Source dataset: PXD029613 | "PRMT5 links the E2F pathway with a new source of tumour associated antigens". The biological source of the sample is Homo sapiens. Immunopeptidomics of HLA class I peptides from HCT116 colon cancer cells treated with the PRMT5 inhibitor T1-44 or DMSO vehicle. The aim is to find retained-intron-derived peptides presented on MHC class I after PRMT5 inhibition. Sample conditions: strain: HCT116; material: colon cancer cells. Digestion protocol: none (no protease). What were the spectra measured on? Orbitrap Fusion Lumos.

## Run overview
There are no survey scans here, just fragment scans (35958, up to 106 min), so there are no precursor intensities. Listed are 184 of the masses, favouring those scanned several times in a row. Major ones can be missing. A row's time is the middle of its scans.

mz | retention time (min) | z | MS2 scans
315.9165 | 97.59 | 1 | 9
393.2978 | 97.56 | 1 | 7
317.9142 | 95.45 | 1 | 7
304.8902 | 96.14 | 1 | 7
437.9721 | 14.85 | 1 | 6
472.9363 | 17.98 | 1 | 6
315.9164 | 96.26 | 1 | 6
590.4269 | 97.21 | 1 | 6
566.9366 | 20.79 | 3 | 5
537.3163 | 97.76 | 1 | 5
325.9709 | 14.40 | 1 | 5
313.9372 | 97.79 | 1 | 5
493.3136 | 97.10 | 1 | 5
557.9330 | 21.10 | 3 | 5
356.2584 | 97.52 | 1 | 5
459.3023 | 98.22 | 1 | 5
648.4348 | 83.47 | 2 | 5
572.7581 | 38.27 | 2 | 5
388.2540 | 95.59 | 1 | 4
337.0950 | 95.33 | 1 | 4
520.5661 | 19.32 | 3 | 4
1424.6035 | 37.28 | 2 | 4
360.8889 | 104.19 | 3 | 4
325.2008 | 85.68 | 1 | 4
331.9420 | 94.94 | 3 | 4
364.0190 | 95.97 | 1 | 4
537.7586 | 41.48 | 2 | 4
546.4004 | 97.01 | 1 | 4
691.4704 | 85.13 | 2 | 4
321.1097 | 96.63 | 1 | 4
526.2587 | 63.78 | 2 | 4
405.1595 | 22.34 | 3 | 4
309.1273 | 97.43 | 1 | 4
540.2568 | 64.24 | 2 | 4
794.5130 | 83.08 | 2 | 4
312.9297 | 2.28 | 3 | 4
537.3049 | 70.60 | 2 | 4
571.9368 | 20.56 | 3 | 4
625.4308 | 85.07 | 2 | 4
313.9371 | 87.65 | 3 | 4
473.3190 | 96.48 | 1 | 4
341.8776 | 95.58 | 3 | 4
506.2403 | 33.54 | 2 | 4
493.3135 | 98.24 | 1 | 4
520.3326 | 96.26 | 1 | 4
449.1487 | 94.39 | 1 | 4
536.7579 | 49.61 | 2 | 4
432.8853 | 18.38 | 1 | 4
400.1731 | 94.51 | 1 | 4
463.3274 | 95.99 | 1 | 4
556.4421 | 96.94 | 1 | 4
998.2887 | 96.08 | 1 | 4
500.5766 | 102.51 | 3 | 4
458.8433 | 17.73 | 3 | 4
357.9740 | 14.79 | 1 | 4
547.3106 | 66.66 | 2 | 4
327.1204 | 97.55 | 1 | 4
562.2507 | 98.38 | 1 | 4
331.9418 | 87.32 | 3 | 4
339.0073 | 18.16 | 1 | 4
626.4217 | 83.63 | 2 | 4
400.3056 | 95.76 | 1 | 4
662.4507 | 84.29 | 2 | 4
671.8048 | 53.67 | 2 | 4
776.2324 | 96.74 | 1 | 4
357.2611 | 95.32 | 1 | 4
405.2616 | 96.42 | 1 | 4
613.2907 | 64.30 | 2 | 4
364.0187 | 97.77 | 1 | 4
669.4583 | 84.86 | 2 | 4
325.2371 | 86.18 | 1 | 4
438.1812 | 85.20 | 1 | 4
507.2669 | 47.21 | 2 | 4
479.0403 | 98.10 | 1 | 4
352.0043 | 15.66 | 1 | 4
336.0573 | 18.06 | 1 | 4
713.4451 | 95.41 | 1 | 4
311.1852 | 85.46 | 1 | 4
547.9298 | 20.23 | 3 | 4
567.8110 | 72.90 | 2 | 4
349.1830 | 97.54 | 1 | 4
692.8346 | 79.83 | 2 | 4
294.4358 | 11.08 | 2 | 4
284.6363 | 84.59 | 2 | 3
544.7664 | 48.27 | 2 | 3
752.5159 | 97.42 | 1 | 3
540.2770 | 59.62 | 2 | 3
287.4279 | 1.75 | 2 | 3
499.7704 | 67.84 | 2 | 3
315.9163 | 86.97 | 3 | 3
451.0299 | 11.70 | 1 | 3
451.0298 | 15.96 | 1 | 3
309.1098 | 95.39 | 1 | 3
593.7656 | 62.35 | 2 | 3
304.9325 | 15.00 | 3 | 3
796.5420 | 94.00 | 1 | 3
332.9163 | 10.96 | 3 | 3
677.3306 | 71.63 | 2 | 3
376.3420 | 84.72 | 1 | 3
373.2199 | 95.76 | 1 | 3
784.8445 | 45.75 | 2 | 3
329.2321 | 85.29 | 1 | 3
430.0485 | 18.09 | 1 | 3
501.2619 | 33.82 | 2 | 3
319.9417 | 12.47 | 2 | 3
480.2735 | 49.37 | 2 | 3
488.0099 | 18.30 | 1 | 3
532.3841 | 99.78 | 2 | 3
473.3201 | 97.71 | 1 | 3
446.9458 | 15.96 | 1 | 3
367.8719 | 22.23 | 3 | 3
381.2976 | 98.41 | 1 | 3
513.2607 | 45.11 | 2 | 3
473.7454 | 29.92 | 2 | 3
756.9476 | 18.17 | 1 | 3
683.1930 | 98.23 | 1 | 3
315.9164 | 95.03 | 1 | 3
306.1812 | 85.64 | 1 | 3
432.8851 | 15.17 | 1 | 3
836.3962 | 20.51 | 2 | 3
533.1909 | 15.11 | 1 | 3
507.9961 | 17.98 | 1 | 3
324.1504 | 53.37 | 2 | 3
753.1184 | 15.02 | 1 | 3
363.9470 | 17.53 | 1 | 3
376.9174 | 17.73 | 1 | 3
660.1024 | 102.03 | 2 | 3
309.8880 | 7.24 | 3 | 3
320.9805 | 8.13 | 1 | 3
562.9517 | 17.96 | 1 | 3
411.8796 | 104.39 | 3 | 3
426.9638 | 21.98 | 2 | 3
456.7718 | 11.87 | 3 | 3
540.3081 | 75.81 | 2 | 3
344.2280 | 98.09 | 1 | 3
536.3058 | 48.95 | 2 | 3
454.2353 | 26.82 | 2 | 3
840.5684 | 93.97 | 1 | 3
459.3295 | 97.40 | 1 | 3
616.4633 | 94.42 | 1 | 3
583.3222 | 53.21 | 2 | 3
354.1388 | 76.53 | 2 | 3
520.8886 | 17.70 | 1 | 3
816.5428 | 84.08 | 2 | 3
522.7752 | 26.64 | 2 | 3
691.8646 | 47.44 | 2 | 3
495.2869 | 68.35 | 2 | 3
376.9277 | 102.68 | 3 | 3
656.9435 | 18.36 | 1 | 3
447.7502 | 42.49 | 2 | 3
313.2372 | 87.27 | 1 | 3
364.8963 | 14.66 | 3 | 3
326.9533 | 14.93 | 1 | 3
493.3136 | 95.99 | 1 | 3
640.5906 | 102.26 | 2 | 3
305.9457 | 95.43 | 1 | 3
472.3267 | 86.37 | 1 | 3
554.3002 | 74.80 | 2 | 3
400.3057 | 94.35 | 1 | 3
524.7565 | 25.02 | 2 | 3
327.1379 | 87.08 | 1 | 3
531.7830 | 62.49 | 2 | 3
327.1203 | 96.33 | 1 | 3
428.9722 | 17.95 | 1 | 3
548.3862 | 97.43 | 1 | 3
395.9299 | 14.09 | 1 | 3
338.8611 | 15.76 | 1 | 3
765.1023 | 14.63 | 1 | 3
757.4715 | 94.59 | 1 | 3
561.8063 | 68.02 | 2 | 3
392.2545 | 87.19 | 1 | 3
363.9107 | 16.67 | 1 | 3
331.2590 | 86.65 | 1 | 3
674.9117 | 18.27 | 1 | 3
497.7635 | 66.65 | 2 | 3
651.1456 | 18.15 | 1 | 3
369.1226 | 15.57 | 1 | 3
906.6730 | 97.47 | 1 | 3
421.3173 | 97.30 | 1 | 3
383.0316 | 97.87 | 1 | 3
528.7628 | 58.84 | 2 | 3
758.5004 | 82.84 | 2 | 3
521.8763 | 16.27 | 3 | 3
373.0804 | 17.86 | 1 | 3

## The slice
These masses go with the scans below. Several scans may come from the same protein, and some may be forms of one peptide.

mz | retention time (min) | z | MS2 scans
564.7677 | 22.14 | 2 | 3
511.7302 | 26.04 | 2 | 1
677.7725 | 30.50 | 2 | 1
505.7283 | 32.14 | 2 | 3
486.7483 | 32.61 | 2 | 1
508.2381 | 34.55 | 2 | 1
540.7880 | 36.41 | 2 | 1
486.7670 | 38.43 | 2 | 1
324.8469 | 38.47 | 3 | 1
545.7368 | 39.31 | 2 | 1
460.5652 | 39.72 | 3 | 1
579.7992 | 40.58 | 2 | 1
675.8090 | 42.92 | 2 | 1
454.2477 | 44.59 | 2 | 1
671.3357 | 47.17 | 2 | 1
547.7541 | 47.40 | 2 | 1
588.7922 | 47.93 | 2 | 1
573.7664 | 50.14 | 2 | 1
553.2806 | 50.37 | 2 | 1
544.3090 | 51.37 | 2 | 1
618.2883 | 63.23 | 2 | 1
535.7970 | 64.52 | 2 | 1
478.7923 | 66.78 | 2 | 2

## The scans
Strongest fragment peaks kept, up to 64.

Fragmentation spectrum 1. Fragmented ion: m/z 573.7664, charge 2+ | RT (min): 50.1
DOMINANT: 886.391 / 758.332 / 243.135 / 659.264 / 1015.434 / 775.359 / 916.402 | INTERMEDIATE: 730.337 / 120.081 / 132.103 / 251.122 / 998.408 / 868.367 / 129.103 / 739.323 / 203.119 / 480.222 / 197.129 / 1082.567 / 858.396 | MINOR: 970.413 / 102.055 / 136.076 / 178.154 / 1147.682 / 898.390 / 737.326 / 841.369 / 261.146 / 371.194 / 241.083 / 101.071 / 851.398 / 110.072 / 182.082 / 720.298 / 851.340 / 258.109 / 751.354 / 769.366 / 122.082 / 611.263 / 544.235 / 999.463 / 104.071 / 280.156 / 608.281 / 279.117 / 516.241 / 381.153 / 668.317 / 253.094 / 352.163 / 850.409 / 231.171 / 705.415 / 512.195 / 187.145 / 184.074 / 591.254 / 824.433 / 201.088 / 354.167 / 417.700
Top candidate: FMQHDVQEL, probability 0.99
Protein: Ubiquitin carboxyl-terminal hydrolase 7 (USP7, Q93009)
Annotated peaks: imm Q 101.071; imm E 102.055; imm H 110.072; imm F 120.081; y1 132.103; y2-H2O 243.135; a2 251.122; internal HD 253.094; internal QE 258.109; y2 261.146; b2 279.117; internal HDV 352.163; y3-H2O 371.194; internal QHD 381.153; internal QHDV 480.222; internal MQHD 512.195; a4 516.241; b4 544.235; b5 659.264; a6 730.337; b6 758.332; y7-H2O 850.409; y7-NH3 851.398; a7 858.396; b7 886.391; b8-NH3 998.408; y8 999.463; b8 1015.434

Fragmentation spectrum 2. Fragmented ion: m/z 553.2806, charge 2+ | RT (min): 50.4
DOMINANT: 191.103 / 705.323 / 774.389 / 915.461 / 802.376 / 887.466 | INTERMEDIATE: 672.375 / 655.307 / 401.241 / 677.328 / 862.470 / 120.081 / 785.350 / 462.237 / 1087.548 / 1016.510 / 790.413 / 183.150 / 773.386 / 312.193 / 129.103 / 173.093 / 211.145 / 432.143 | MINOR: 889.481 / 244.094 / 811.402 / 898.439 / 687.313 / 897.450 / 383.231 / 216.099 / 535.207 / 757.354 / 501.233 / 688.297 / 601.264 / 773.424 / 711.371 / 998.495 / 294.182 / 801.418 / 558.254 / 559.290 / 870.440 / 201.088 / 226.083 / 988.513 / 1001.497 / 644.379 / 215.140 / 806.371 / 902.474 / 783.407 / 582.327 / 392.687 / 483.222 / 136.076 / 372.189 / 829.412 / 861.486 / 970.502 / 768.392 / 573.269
Top candidate: NEKEGFPITA, probability 0.99
Protein: Cyclin-dependent kinase 9 (CDK9, P50750) (or a close relative)
Annotated peaks: imm F 120.081; y2-H2O 173.093; internal PI-CO 183.150; y2 191.103; internal PI 211.145; internal IT 215.140; a2 216.099; b2-H2O 226.083; b2 244.094; internal PIT-H2O 294.182; internal PIT 312.193; b3 372.189; y4-H2O 383.231; b7-H2O++ 392.687; y4 401.241; internal KEGF 462.237; b4-H2O 483.222; b4 501.233; b5 558.254; a6 677.328; b6-H2O 687.313; b6-NH3 688.297; b6 705.323; b7-NH3 785.350; b7 802.376; y8 862.470; a8 887.466; b8-H2O 897.450; b8-NH3 898.439; b8 915.461; a9 988.513; b9-H2O 998.495; b9 1016.510

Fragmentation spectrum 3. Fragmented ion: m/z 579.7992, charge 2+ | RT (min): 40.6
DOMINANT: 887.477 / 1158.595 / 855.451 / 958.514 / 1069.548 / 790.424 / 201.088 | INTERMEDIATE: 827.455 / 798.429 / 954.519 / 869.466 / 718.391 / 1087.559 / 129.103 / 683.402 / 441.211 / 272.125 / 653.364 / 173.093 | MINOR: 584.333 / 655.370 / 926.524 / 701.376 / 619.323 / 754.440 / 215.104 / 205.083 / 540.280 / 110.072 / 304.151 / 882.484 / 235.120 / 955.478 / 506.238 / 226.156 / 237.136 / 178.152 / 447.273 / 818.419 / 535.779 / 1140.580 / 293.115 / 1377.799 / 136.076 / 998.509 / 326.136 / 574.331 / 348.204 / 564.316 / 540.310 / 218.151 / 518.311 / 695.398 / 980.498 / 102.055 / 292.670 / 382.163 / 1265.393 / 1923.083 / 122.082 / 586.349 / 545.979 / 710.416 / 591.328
Top candidate: AEAPHLVHVDA, probability 0.99
Protein: Alpha-L-iduronidase (IDUA, P35475)
Annotated peaks: imm E 102.055; imm H 110.072; a2 173.093; b2 201.088; y2 205.083; internal VD 215.104; internal PH 235.120; internal VH 237.136; b3 272.125; y3 304.151; internal PHL 348.204; y4 441.211; internal PHLV 447.273; b5 506.238; y5 540.280; internal PHLVH 584.333; a6 591.328; b6 619.323; y6 653.364; internal PHLVHV 683.402; b7 718.391; y7 790.424; a8 827.455; b8 855.451; y8-H2O 869.466; y8 887.477; a9 926.524; b9 954.519; y9 958.514; b10 1069.548; y10 1087.559; precursor 1158.595

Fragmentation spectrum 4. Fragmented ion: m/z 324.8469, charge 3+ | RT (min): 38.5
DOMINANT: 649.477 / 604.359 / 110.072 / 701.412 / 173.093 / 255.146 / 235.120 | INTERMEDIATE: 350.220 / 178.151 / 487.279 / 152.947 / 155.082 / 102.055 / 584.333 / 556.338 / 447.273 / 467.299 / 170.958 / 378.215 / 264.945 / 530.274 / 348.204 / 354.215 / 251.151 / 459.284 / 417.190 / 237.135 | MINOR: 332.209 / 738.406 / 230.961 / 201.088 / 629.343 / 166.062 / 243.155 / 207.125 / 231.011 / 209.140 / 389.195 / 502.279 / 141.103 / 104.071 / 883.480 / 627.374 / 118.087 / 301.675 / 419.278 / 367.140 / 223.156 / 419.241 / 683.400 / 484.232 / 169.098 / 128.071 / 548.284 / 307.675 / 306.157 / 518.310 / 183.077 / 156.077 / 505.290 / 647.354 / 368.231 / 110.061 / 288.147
Relative to scan 3, this peptide measures about 186.06 Da lighter. Shared peaks include scan 3's b2. Shifted by that mass: that scan's y3 to 118.087 (y1 here), y4 to 255.146 (y2 here), y5 to 354.215 (y3 here), y6 to 467.299 (y4 here), y7 to 604.359 (y5 here).
Top candidate: AEAPHLVHV, probability 0.99
Protein: Alpha-L-iduronidase (IDUA, P35475)
Annotated peaks: imm E 102.055; imm H 110.072; y1 118.087; a2 173.093; b2-H2O 183.077; b2 201.088; y2-H2O 237.135; y2 255.146; internal APH 306.157; internal PHL 348.204; internal HLV 350.220; y3 354.215; internal APHL 419.241; internal PHLV 447.273; y4 467.299; internal HLVH 487.279; internal PHLVH 584.333; y5 604.359; y6 701.412; y8-H2O 883.480

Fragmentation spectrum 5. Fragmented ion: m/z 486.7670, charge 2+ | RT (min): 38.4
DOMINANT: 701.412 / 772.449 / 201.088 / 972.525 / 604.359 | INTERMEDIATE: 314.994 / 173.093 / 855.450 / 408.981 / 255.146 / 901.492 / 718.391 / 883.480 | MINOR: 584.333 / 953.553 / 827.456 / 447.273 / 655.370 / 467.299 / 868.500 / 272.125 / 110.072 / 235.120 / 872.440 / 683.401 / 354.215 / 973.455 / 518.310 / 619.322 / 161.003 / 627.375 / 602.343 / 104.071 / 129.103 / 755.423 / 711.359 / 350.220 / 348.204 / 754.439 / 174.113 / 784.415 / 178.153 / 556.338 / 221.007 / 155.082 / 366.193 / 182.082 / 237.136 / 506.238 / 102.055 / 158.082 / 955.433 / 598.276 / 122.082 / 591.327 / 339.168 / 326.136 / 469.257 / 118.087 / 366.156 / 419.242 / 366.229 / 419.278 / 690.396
Same neutral mass as scan 4, in a different charge state and at about the same time. The peaks in common include scan 4's b2, y1, y2, y3, y4, y5 and y6.
Top candidate: AEAPHLVHV, probability 0.99
Protein: Alpha-L-iduronidase (IDUA, P35475)
Annotated peaks: imm E 102.055; imm H 110.072; y1 118.087; a2 173.093; b2 201.088; internal PH 235.120; y2-H2O 237.136; y2 255.146; b3 272.125; internal PHL 348.204; internal HLV 350.220; y3 354.215; internal APHL 419.242; internal PHLV 447.273; y4 467.299; b5 506.238; internal PHLVH 584.333; a6 591.327; y5 604.359; b6 619.322; a7 690.396; y6 701.412; b7 718.391; y7 772.449; a8 827.456; b8 855.450; y8-H2O 883.480; y8 901.492; precursor 972.525

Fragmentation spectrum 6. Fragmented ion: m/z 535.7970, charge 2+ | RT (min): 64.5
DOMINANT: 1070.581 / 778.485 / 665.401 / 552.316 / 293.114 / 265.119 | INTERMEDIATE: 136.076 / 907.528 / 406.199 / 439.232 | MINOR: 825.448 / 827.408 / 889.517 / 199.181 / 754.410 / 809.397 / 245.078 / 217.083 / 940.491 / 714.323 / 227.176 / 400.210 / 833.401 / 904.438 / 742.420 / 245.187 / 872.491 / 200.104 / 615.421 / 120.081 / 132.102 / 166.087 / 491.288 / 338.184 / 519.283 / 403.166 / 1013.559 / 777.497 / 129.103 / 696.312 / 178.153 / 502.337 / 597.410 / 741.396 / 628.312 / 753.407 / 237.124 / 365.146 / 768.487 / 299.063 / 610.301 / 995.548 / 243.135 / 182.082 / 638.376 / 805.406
Top candidate: YELIITRY, probability 0.99
Protein: Calpain-1 catalytic subunit (CAPN1, P07384)
Annotated peaks: imm Y 136.076; y1 182.082; internal LI-CO 199.181; internal LI 227.176; internal EL 243.135; a2 265.119; b2 293.114; y2 338.184; b3 406.199; y3 439.232; a4 491.288; b4 519.283; y4 552.316; y5 665.401; y6 778.485; b7-NH3 872.491; b7 889.517; y7 907.528

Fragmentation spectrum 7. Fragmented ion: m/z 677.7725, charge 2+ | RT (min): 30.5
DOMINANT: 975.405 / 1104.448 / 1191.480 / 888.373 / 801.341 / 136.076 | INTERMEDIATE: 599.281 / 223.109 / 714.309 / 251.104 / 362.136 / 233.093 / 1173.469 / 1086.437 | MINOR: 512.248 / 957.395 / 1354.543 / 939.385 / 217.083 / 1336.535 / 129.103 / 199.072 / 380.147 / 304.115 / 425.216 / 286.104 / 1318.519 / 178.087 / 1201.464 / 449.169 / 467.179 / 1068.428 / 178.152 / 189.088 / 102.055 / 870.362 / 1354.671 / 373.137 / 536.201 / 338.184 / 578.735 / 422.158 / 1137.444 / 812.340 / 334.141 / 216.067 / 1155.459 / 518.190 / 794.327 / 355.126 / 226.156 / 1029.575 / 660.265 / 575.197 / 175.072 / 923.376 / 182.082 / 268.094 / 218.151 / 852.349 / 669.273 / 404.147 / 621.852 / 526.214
Top candidate: YSESSSDSSSRY, probability 0.99
Protein: Bromodomain and WD repeat-containing protein 1 (BRWD1, Q9NSI6)
Annotated peaks: imm E 102.055; imm Y 136.076; internal SS 175.072; y1 182.082; internal SE-CO 189.088; internal SE-H2O 199.072; internal SE 217.083; a2 223.109; b2-H2O 233.093; b2 251.104; internal SES-H2O 286.104; internal SES 304.115; y2 338.184; b3-H2O 362.136; b3 380.147; y3 425.216; b4-H2O 449.169; b4 467.179; y4 512.248; b5-H2O 536.201; y5 599.281; y6 714.309; y7 801.341; y8-H2O 870.362; y8 888.373; y9-H2O 957.395; y9 975.405; y10-H2O 1086.437; y10 1104.448; b11-H2O 1155.459; b11 1173.469; y11 1191.480; precursor 1354.543

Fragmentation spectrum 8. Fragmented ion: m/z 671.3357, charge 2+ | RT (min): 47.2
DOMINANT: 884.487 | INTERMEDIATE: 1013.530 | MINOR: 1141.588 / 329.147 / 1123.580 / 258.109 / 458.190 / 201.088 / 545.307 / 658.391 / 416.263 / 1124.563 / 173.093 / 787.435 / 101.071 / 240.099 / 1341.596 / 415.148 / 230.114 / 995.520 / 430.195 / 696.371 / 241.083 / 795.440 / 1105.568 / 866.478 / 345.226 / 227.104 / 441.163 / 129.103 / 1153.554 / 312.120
Top candidate: AEQEPELEARVA, probability 0.99
Protein: Intraflagellar transport protein 140 homolog (IFT140, Q96RY7)
Annotated peaks: imm Q 101.071; a2 173.093; b2 201.088; internal EP 227.104; internal EQ-CO 230.114; internal EQ-H2O 240.099; internal EQ 258.109; b3-NH3 312.120; b3 329.147; y3 345.226; y4 416.263; a4 430.195; b4-NH3 441.163; b4 458.190; y5 545.307; y6 658.391; internal PELEAR 696.371; y7 787.435; y8-H2O 866.478; y8 884.487; y9-H2O 995.520; y9 1013.530; y10-H2O 1123.580; y10-NH3 1124.563; y10 1141.588; b10 1153.554

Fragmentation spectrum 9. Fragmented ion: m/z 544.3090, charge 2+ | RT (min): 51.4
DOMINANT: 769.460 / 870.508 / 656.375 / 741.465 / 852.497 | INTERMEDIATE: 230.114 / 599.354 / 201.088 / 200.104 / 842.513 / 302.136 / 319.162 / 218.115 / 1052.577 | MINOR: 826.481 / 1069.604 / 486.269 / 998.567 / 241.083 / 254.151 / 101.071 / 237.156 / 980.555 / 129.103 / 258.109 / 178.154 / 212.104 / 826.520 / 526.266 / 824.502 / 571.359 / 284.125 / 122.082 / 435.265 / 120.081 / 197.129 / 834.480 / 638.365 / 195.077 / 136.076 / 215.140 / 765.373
Top candidate: RLSELGITQA, probability 0.99
Protein: SHC SH2 domain-binding protein 1 (SHCBP1, Q8NEM2)
Annotated peaks: imm Q 101.071; internal IT-H2O 197.129; y2-H2O 200.104; y2-NH3 201.088; internal TQ-H2O 212.104; internal IT 215.140; y2 218.115; internal TQ 230.114; y3-NH3 302.136; y3 319.162; b4 486.269; a5 571.359; b5 599.354; b6-H2O 638.365; b6 656.375; a7 741.465; b7 769.460; a8 842.513; b8-H2O 852.497; b8 870.508; b9-H2O 980.555; b9 998.567

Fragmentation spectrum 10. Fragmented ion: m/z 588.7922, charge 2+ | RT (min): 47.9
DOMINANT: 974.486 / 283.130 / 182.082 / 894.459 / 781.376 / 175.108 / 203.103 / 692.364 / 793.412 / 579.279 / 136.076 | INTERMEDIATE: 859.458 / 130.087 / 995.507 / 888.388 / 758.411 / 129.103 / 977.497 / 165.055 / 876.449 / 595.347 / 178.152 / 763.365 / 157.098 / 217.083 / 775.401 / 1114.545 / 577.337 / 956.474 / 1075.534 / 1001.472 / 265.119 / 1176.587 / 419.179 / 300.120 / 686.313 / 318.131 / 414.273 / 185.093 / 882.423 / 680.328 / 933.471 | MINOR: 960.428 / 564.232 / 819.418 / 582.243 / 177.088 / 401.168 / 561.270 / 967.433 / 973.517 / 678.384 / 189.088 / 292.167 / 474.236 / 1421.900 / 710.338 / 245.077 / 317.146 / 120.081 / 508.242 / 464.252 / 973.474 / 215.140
Top candidate: TTDTYKAITY, probability 0.99
Protein: Transmembrane protein 70, mitochondrial (TMEM70, Q9BUB7)
Annotated peaks: imm Y 136.076; a2 175.108; y1 182.082; b2-H2O 185.093; internal TD-CO 189.088; b2 203.103; internal IT 215.140; internal TD 217.083; y2-H2O 265.119; y2 283.130; internal YK 292.167; b3-H2O 300.120; b3 318.131; b4-H2O 401.168; internal KAIT 414.273; b4 419.179; internal TYKA 464.252; internal DTYK 508.242; b5-H2O 564.232; y5-H2O 577.337; b5 582.243; y5 595.347; b6 710.338; y6 758.411; b7-H2O 763.365; b7 781.376; y7 859.458; b8-H2O 876.449; b8 894.459; y8-H2O 956.474; y8 974.486; b9-H2O 977.497; b9 995.507; y9 1075.534; precursor 1176.587

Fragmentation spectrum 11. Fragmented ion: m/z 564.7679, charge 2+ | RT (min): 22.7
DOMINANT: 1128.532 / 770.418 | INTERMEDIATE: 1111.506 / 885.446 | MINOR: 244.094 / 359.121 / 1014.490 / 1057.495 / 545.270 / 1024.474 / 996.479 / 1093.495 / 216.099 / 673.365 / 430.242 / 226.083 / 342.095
Top candidate: NEDPKDRPSA, probability 0.99
Protein: Lymphokine-activated killer T-cell-originated protein kinase (PBK, Q96KB5)
Annotated peaks: a2 216.099; b2-H2O 226.083; b2 244.094; b3-NH3 342.095; b3 359.121; y4 430.242; y5 545.270; y6 673.365; y7 770.418; y8 885.446; y9-H2O 996.479; y9 1014.490; precursor 1128.532

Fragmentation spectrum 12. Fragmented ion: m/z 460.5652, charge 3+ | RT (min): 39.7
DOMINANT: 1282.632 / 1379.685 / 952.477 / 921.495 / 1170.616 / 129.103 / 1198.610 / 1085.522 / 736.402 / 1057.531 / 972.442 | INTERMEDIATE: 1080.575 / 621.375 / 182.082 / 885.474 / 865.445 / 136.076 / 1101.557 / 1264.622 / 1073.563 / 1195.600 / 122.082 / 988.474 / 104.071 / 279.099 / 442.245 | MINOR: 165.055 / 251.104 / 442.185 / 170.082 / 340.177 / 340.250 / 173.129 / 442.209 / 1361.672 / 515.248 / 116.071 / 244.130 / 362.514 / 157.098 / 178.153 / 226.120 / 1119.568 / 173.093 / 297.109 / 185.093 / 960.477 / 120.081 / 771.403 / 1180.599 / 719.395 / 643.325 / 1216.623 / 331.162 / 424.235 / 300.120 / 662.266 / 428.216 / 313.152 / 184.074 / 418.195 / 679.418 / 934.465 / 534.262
Top candidate: PSDKSEDGRLIY, probability 0.99
Protein: Transmembrane protein 70, mitochondrial (TMEM70, Q9BUB7)
Annotated peaks: imm Y 136.076; a2 157.098; y1 182.082; b2 185.093; internal DK 244.130; b3 300.120; internal SDK-H2O 313.152; internal SDK 331.162; internal SDKS 418.195; b4 428.216; internal DGRL 442.245; b5 515.248; b10-H2O++ 534.262; y5 621.375; y6 736.402; y7 865.445; y8-H2O 934.465; y8 952.477; b9 972.442; a10 1057.531; y9 1080.575; b10 1085.522; a11 1170.616; b11-H2O 1180.599; y10 1195.600; b11 1198.610; y11-H2O 1264.622; y11 1282.632; precursor 1379.685

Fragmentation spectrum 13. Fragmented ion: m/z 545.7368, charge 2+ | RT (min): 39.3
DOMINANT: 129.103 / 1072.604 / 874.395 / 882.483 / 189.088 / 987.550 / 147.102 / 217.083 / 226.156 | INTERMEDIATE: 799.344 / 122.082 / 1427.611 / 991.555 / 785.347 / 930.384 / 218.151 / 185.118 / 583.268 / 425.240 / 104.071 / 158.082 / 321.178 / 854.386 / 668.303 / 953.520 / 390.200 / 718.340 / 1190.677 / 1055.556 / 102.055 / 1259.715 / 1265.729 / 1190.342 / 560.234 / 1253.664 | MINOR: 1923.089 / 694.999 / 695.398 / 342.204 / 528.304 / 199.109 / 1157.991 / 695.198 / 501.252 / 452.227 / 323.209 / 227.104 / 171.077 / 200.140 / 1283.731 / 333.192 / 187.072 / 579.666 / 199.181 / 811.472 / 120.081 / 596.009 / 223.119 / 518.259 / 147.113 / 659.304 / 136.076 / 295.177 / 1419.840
Top candidate: SESQVHMMAA, probability 0.99
Protein: A-kinase anchor protein 12 (AKAP12, Q02952)
Annotated peaks: imm E 102.055; a2 189.088; b2 217.083; y5 560.234; y6 659.304; b6 668.303; b7 799.344; y8 874.395; b8 930.384

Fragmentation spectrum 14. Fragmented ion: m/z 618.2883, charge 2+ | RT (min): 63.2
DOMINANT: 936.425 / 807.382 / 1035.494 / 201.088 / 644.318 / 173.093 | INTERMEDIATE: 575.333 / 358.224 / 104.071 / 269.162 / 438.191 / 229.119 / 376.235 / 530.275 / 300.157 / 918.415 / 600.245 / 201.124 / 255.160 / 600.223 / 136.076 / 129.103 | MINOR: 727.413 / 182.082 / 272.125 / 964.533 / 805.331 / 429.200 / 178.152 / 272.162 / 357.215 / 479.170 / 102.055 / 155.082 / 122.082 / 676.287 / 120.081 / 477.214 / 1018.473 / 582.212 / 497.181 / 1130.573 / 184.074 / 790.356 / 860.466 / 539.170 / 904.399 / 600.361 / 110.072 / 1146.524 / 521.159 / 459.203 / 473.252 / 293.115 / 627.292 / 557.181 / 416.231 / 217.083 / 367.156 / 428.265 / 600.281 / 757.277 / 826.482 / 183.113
Top candidate: AEVEYNGGFHL, probability 0.99
Protein: PDZ domain-containing protein 8 (PDZD8, Q8NEN9)
Annotated peaks: imm E 102.055; imm H 110.072; imm F 120.081; imm Y 136.076; a2 173.093; b2 201.088; internal EV-CO 201.124; internal EV 229.119; y2 269.162; a3 272.162; internal EY 293.115; b3 300.157; y3 416.231; b4 429.200; y4 473.252; y5 530.275; y6-NH3 627.292; y6 644.318; y7-NH3 790.356; y7 807.382; y8-H2O 918.415; y8 936.425; y9-NH3 1018.473; y9 1035.494; y10-H2O 1146.524

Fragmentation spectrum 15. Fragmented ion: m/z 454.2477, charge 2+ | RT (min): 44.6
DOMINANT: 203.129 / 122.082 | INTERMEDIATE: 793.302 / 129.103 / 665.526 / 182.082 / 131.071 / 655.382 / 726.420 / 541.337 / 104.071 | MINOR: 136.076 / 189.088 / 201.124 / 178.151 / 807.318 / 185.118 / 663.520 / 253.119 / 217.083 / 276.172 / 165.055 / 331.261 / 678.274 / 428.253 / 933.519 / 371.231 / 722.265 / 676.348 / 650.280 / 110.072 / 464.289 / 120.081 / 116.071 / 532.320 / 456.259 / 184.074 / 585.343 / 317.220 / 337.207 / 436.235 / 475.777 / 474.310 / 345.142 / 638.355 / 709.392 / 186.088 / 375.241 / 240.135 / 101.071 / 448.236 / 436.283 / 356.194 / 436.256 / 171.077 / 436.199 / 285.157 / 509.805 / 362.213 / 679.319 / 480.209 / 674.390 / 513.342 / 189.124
Top candidate: KEIGINAY, probability 0.99
Protein: Poly [ADP-ribose] polymerase tankyrase-2 (TNKS2, Q9H2K2) (or a close relative)
Annotated peaks: imm Y 136.076; y1 182.082; b2-H2O 240.135; y2 253.119; b3 371.231; b4 428.253; a5 513.342; b5 541.337; b6-NH3 638.355; b6 655.382; b7-NH3 709.392; b7 726.420

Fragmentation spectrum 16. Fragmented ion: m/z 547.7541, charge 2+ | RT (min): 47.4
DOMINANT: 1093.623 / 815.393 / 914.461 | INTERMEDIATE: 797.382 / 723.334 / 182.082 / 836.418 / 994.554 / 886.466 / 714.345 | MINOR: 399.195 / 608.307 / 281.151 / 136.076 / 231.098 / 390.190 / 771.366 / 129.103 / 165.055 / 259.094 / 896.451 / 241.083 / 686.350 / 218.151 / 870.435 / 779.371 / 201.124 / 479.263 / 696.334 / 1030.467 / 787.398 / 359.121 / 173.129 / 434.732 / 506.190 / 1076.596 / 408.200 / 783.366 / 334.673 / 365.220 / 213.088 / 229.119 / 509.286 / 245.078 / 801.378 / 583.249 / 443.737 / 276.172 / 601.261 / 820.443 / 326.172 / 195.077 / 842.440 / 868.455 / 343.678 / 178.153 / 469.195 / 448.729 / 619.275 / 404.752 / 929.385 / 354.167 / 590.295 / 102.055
Top candidate: EEIDENFKA, probability 0.99
Protein: Calpain-1 catalytic subunit (CAPN1, P07384)
Annotated peaks: a1 102.055; y2-NH3 201.124; y2 218.151; a2 231.098; b2-H2O 241.083; b2 259.094; b3-H2O 354.167; y3 365.220; b4-H2O 469.195; y4 479.263; y5-H2O 590.295; y5 608.307; y6 723.334; y7 836.418
Probable second peptide in the scan: EEREGITVY (2+), giving y1 182.082; y2 281.151; b5 601.261; b6 714.345; b7 815.393; b8 914.461

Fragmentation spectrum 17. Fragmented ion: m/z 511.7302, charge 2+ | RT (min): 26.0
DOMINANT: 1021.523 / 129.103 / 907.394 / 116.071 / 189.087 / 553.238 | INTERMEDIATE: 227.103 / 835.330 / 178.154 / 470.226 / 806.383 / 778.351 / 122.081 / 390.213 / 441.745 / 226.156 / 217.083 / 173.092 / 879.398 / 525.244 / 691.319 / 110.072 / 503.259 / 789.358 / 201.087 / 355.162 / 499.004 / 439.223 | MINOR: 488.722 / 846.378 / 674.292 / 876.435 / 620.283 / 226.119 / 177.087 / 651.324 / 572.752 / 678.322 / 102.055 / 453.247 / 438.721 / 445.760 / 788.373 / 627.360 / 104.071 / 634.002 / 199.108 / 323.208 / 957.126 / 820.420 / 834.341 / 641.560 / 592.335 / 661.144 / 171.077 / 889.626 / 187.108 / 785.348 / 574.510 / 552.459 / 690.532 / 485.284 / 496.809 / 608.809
Top candidate: SEQAHPQEP, probability 0.99
Protein: A-kinase anchor protein 12 (AKAP12, Q02952)
Annotated peaks: imm E 102.055; imm H 110.072; y1 116.071; a2 189.087; b2 217.083; y2-H2O 227.103; y3-H2O 355.162; y4 470.226; a5 525.244; b5 553.238; y6 678.322; b7 778.351; y7-H2O 788.373; y7-NH3 789.358; y7 806.383; a8 879.398; b8 907.394

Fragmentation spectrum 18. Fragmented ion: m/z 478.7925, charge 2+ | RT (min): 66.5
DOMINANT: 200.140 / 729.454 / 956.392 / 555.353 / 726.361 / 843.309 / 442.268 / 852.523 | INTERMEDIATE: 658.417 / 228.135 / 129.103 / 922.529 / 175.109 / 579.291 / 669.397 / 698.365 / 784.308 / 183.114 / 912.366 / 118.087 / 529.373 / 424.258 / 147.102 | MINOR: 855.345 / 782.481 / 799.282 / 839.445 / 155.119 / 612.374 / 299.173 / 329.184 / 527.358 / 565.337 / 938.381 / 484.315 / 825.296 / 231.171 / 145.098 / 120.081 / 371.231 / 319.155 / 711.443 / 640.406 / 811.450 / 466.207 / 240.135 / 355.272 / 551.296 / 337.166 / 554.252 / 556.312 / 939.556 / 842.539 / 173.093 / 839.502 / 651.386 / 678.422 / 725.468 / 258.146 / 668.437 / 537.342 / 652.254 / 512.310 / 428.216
Top candidate: NLAEKLIGV, probability 0.99
Protein: Ral GTPase-activating protein subunit beta (RALGAPB, Q86X10)
Annotated peaks: y1 118.087; y2 175.109; a2 200.140; b2 228.135; b3 299.173; internal AEK 329.184; internal KLI 355.272; internal EKL 371.231; b4 428.216; internal LAEK 442.268; internal EKLI 484.315; y5 529.373; b5 556.312; y6-H2O 640.406; b6-H2O 651.386; y6 658.417; b6 669.397; y7-H2O 711.443; y7 729.454; b7 782.481; b8 839.502; y8 842.539

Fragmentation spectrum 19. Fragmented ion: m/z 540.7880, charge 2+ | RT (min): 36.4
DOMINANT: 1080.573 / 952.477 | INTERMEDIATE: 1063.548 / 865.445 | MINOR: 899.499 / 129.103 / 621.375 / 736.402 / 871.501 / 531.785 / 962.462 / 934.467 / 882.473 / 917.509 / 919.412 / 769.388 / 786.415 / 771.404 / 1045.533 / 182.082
Relative to scan 12, this peptide measures about 299.11 Da lighter. Shared peaks include that scan's y1, y5, y6, y7 and y8. Moved by the same mass: scan 12's b10 to 786.415 (b7 here), b11 to 899.499 (b8 here).
Top candidate: KSEDGRLIY, probability 0.99
Protein: Transmembrane protein 70, mitochondrial (TMEM70, Q9BUB7)
Annotated peaks: y1 182.082; precursor-H2O++ 531.785; y5 621.375; y6 736.402; b7-NH3 769.388; b7 786.415; y7 865.445; a8 871.501; b8-NH3 882.473; b8 899.499; y8-H2O 934.467; y8 952.477; precursor 1080.573

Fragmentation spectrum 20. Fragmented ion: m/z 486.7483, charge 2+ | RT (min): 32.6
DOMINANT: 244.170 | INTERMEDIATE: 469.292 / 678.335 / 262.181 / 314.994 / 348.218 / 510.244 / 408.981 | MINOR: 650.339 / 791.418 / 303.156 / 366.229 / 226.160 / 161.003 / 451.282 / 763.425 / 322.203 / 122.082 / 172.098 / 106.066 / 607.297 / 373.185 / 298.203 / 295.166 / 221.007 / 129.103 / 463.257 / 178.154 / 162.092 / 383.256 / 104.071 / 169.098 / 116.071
Top candidate: RTDHPALY, probability 0.98
Protein: Mitochondrial tRNA-specific 2-thiouridylase 1 (TRMU, O75648)
Annotated peaks: y2 295.166; b3 373.185; y4 463.257; b4 510.244; b5 607.297; a6 650.339; b6 678.335; a7 763.425; b7 791.418

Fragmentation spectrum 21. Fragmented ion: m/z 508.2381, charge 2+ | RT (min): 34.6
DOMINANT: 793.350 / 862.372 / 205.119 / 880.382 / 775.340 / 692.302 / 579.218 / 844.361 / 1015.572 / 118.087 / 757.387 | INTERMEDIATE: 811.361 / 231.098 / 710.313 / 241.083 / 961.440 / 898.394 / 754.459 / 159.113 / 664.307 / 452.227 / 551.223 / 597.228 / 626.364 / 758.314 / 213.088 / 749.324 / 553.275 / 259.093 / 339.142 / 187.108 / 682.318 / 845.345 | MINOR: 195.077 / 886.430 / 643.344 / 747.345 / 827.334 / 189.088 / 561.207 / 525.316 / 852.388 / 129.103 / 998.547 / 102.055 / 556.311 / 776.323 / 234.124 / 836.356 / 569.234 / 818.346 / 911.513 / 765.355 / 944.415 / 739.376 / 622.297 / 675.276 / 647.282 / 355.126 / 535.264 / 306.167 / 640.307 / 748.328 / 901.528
Top candidate: EENSHLTSV, probability 0.99
Protein: Protein C-ets-2 (ETS2, P15036)
Annotated peaks: a1 102.055; y1 118.087; y2-H2O 187.108; internal TS 189.088; y2 205.119; a2 231.098; b2-H2O 241.083; b2 259.093; y3 306.167; internal NSH 339.142; b3-H2O 355.126; internal NSHL 452.227; y5 556.311; a5 569.234; b5-H2O 579.218; b5 597.228; y6 643.344; a6 682.318; b6-H2O 692.302; b6 710.313; y7-H2O 739.376; y7 757.387; b7-H2O 793.350; b7 811.361; b8-H2O 880.382; y8 886.430; b8 898.394

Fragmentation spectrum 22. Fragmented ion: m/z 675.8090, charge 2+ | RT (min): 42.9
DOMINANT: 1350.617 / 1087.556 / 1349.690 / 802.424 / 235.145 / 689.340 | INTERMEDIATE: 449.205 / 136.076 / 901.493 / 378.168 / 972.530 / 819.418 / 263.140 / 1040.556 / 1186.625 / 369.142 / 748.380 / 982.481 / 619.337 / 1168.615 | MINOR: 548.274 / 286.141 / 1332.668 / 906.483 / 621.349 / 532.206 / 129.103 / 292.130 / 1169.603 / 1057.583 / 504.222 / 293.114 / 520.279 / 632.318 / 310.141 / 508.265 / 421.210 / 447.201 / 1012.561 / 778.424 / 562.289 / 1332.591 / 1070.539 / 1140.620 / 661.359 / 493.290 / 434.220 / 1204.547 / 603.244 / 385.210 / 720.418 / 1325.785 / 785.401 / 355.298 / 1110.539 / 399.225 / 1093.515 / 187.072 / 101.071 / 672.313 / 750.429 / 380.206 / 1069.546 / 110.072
Top candidate: (pyro)-QEQYAEGKMRGA, probability 0.90
Protein: Mortality factor 4-like protein 1 (MORF4L1, Q9UBU8)
Annotated peaks: imm Q 101.071; imm Y 136.076; b3 369.142; y4 434.220; b4 532.206; b5 603.244; y6 619.337; y7 748.380; y8 819.418; y9 982.481; y10-NH3 1093.515; y10 1110.539; b10 1204.547; precursor 1350.617
Probable second peptide in the scan: YVDAVLGKGHQY (2+), giving b2 263.140; y2 310.141; b3 378.168; y3 447.201; b4 449.205; y4 504.222; b5 548.274; y5 632.318; b6 661.359; y6 689.340; y7 802.424; y8 901.493; y9 972.530; b10 1040.556; y10 1087.556; b11 1168.615; y11 1186.625

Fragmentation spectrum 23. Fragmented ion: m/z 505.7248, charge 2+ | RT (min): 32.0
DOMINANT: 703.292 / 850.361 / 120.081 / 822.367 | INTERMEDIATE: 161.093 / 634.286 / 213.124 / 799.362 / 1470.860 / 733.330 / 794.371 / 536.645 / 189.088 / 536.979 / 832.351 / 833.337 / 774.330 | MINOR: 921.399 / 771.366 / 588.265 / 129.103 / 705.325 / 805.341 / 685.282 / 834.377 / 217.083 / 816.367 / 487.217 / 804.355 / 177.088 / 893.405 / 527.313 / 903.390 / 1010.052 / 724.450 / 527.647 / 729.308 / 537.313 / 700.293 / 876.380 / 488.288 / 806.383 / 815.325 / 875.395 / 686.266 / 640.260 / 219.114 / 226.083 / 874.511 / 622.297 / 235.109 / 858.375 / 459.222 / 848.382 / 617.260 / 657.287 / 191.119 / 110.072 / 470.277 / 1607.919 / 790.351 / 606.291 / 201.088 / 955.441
Top candidate: SEKNEDFAA, probability 0.99
Protein: A-kinase anchor protein 12 (AKAP12, Q02952)
Annotated peaks: imm F 120.081; y2 161.093; a2 189.088; internal FA-CO 191.119; b2 217.083; internal FA 219.114; b4 459.222; internal KNED 487.217; b5 588.265; b6-H2O 685.282; b6-NH3 686.266; b6 703.292; y7 794.371; a7 822.367; b7-H2O 832.351; b7-NH3 833.337; b7 850.361; a8 893.405; b8-H2O 903.390; b8 921.399

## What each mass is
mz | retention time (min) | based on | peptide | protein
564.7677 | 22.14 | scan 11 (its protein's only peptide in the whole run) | NEDPKDRPSA | PBK (rests on one peptide)
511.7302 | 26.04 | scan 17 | SEQAHPQEP | AKAP12
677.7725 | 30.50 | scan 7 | YSESSSDSSSRY | BRWD1
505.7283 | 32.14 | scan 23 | SEKNEDFAA | AKAP12
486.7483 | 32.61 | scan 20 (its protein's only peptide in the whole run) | RTDHPALY | TRMU (rests on one peptide)
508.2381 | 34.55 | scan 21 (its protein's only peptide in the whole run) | EENSHLTSV | ETS2 (rests on one peptide)
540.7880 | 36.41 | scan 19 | KSEDGRLIY | TMEM70
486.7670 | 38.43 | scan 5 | AEAPHLVHV | IDUA
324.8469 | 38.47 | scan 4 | AEAPHLVHV | IDUA
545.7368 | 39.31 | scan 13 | SESQVHMMAA | AKAP12
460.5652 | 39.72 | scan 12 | PSDKSEDGRLIY | TMEM70
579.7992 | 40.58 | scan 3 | AEAPHLVHVDA | IDUA
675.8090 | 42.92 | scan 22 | (pyro)-QEQYAEGKMRGA | MORF4L1
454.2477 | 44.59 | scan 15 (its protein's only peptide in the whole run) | KEIGINAY | TNKS2 (or a close relative) (rests on one peptide)
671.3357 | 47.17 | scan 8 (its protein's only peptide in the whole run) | AEQEPELEARVA | IFT140 (rests on one peptide)
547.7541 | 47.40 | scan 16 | EEIDENFKA | CAPN1
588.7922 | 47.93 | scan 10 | TTDTYKAITY | TMEM70
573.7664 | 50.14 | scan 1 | FMQHDVQEL | USP7
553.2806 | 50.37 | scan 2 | NEKEGFPITA | CDK9 (or a close relative)
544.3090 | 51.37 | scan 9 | RLSELGITQA | SHCBP1
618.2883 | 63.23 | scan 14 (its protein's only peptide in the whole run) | AEVEYNGGFHL | PDZD8 (rests on one peptide)
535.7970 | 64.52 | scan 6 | YELIITRY | CAPN1
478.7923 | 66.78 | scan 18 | NLAEKLIGV | RALGAPB

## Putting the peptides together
- Scans 3, 4 and 5: 2 peptides of Alpha-L-iduronidase (IDUA, P35475). These scans cover residues 26-36 of its 653 residues.
- Scans 6 and 16: 2 peptides of Calpain-1 catalytic subunit (CAPN1, P07384). These scans cover residues 541-549 and 656-663 of its 714 residues.
- Scans 10, 12 and 19: 3 peptides of Transmembrane protein 70, mitochondrial (TMEM70, Q9BUB7). These scans cover residues 85-96 and 175-184 of its 260 residues.
- Scans 13, 17 and 23: 3 peptides of A-kinase anchor protein 12 (AKAP12, Q02952). These scans cover residues 353-361, 885-894 and 1458-1466 of its 1782 residues.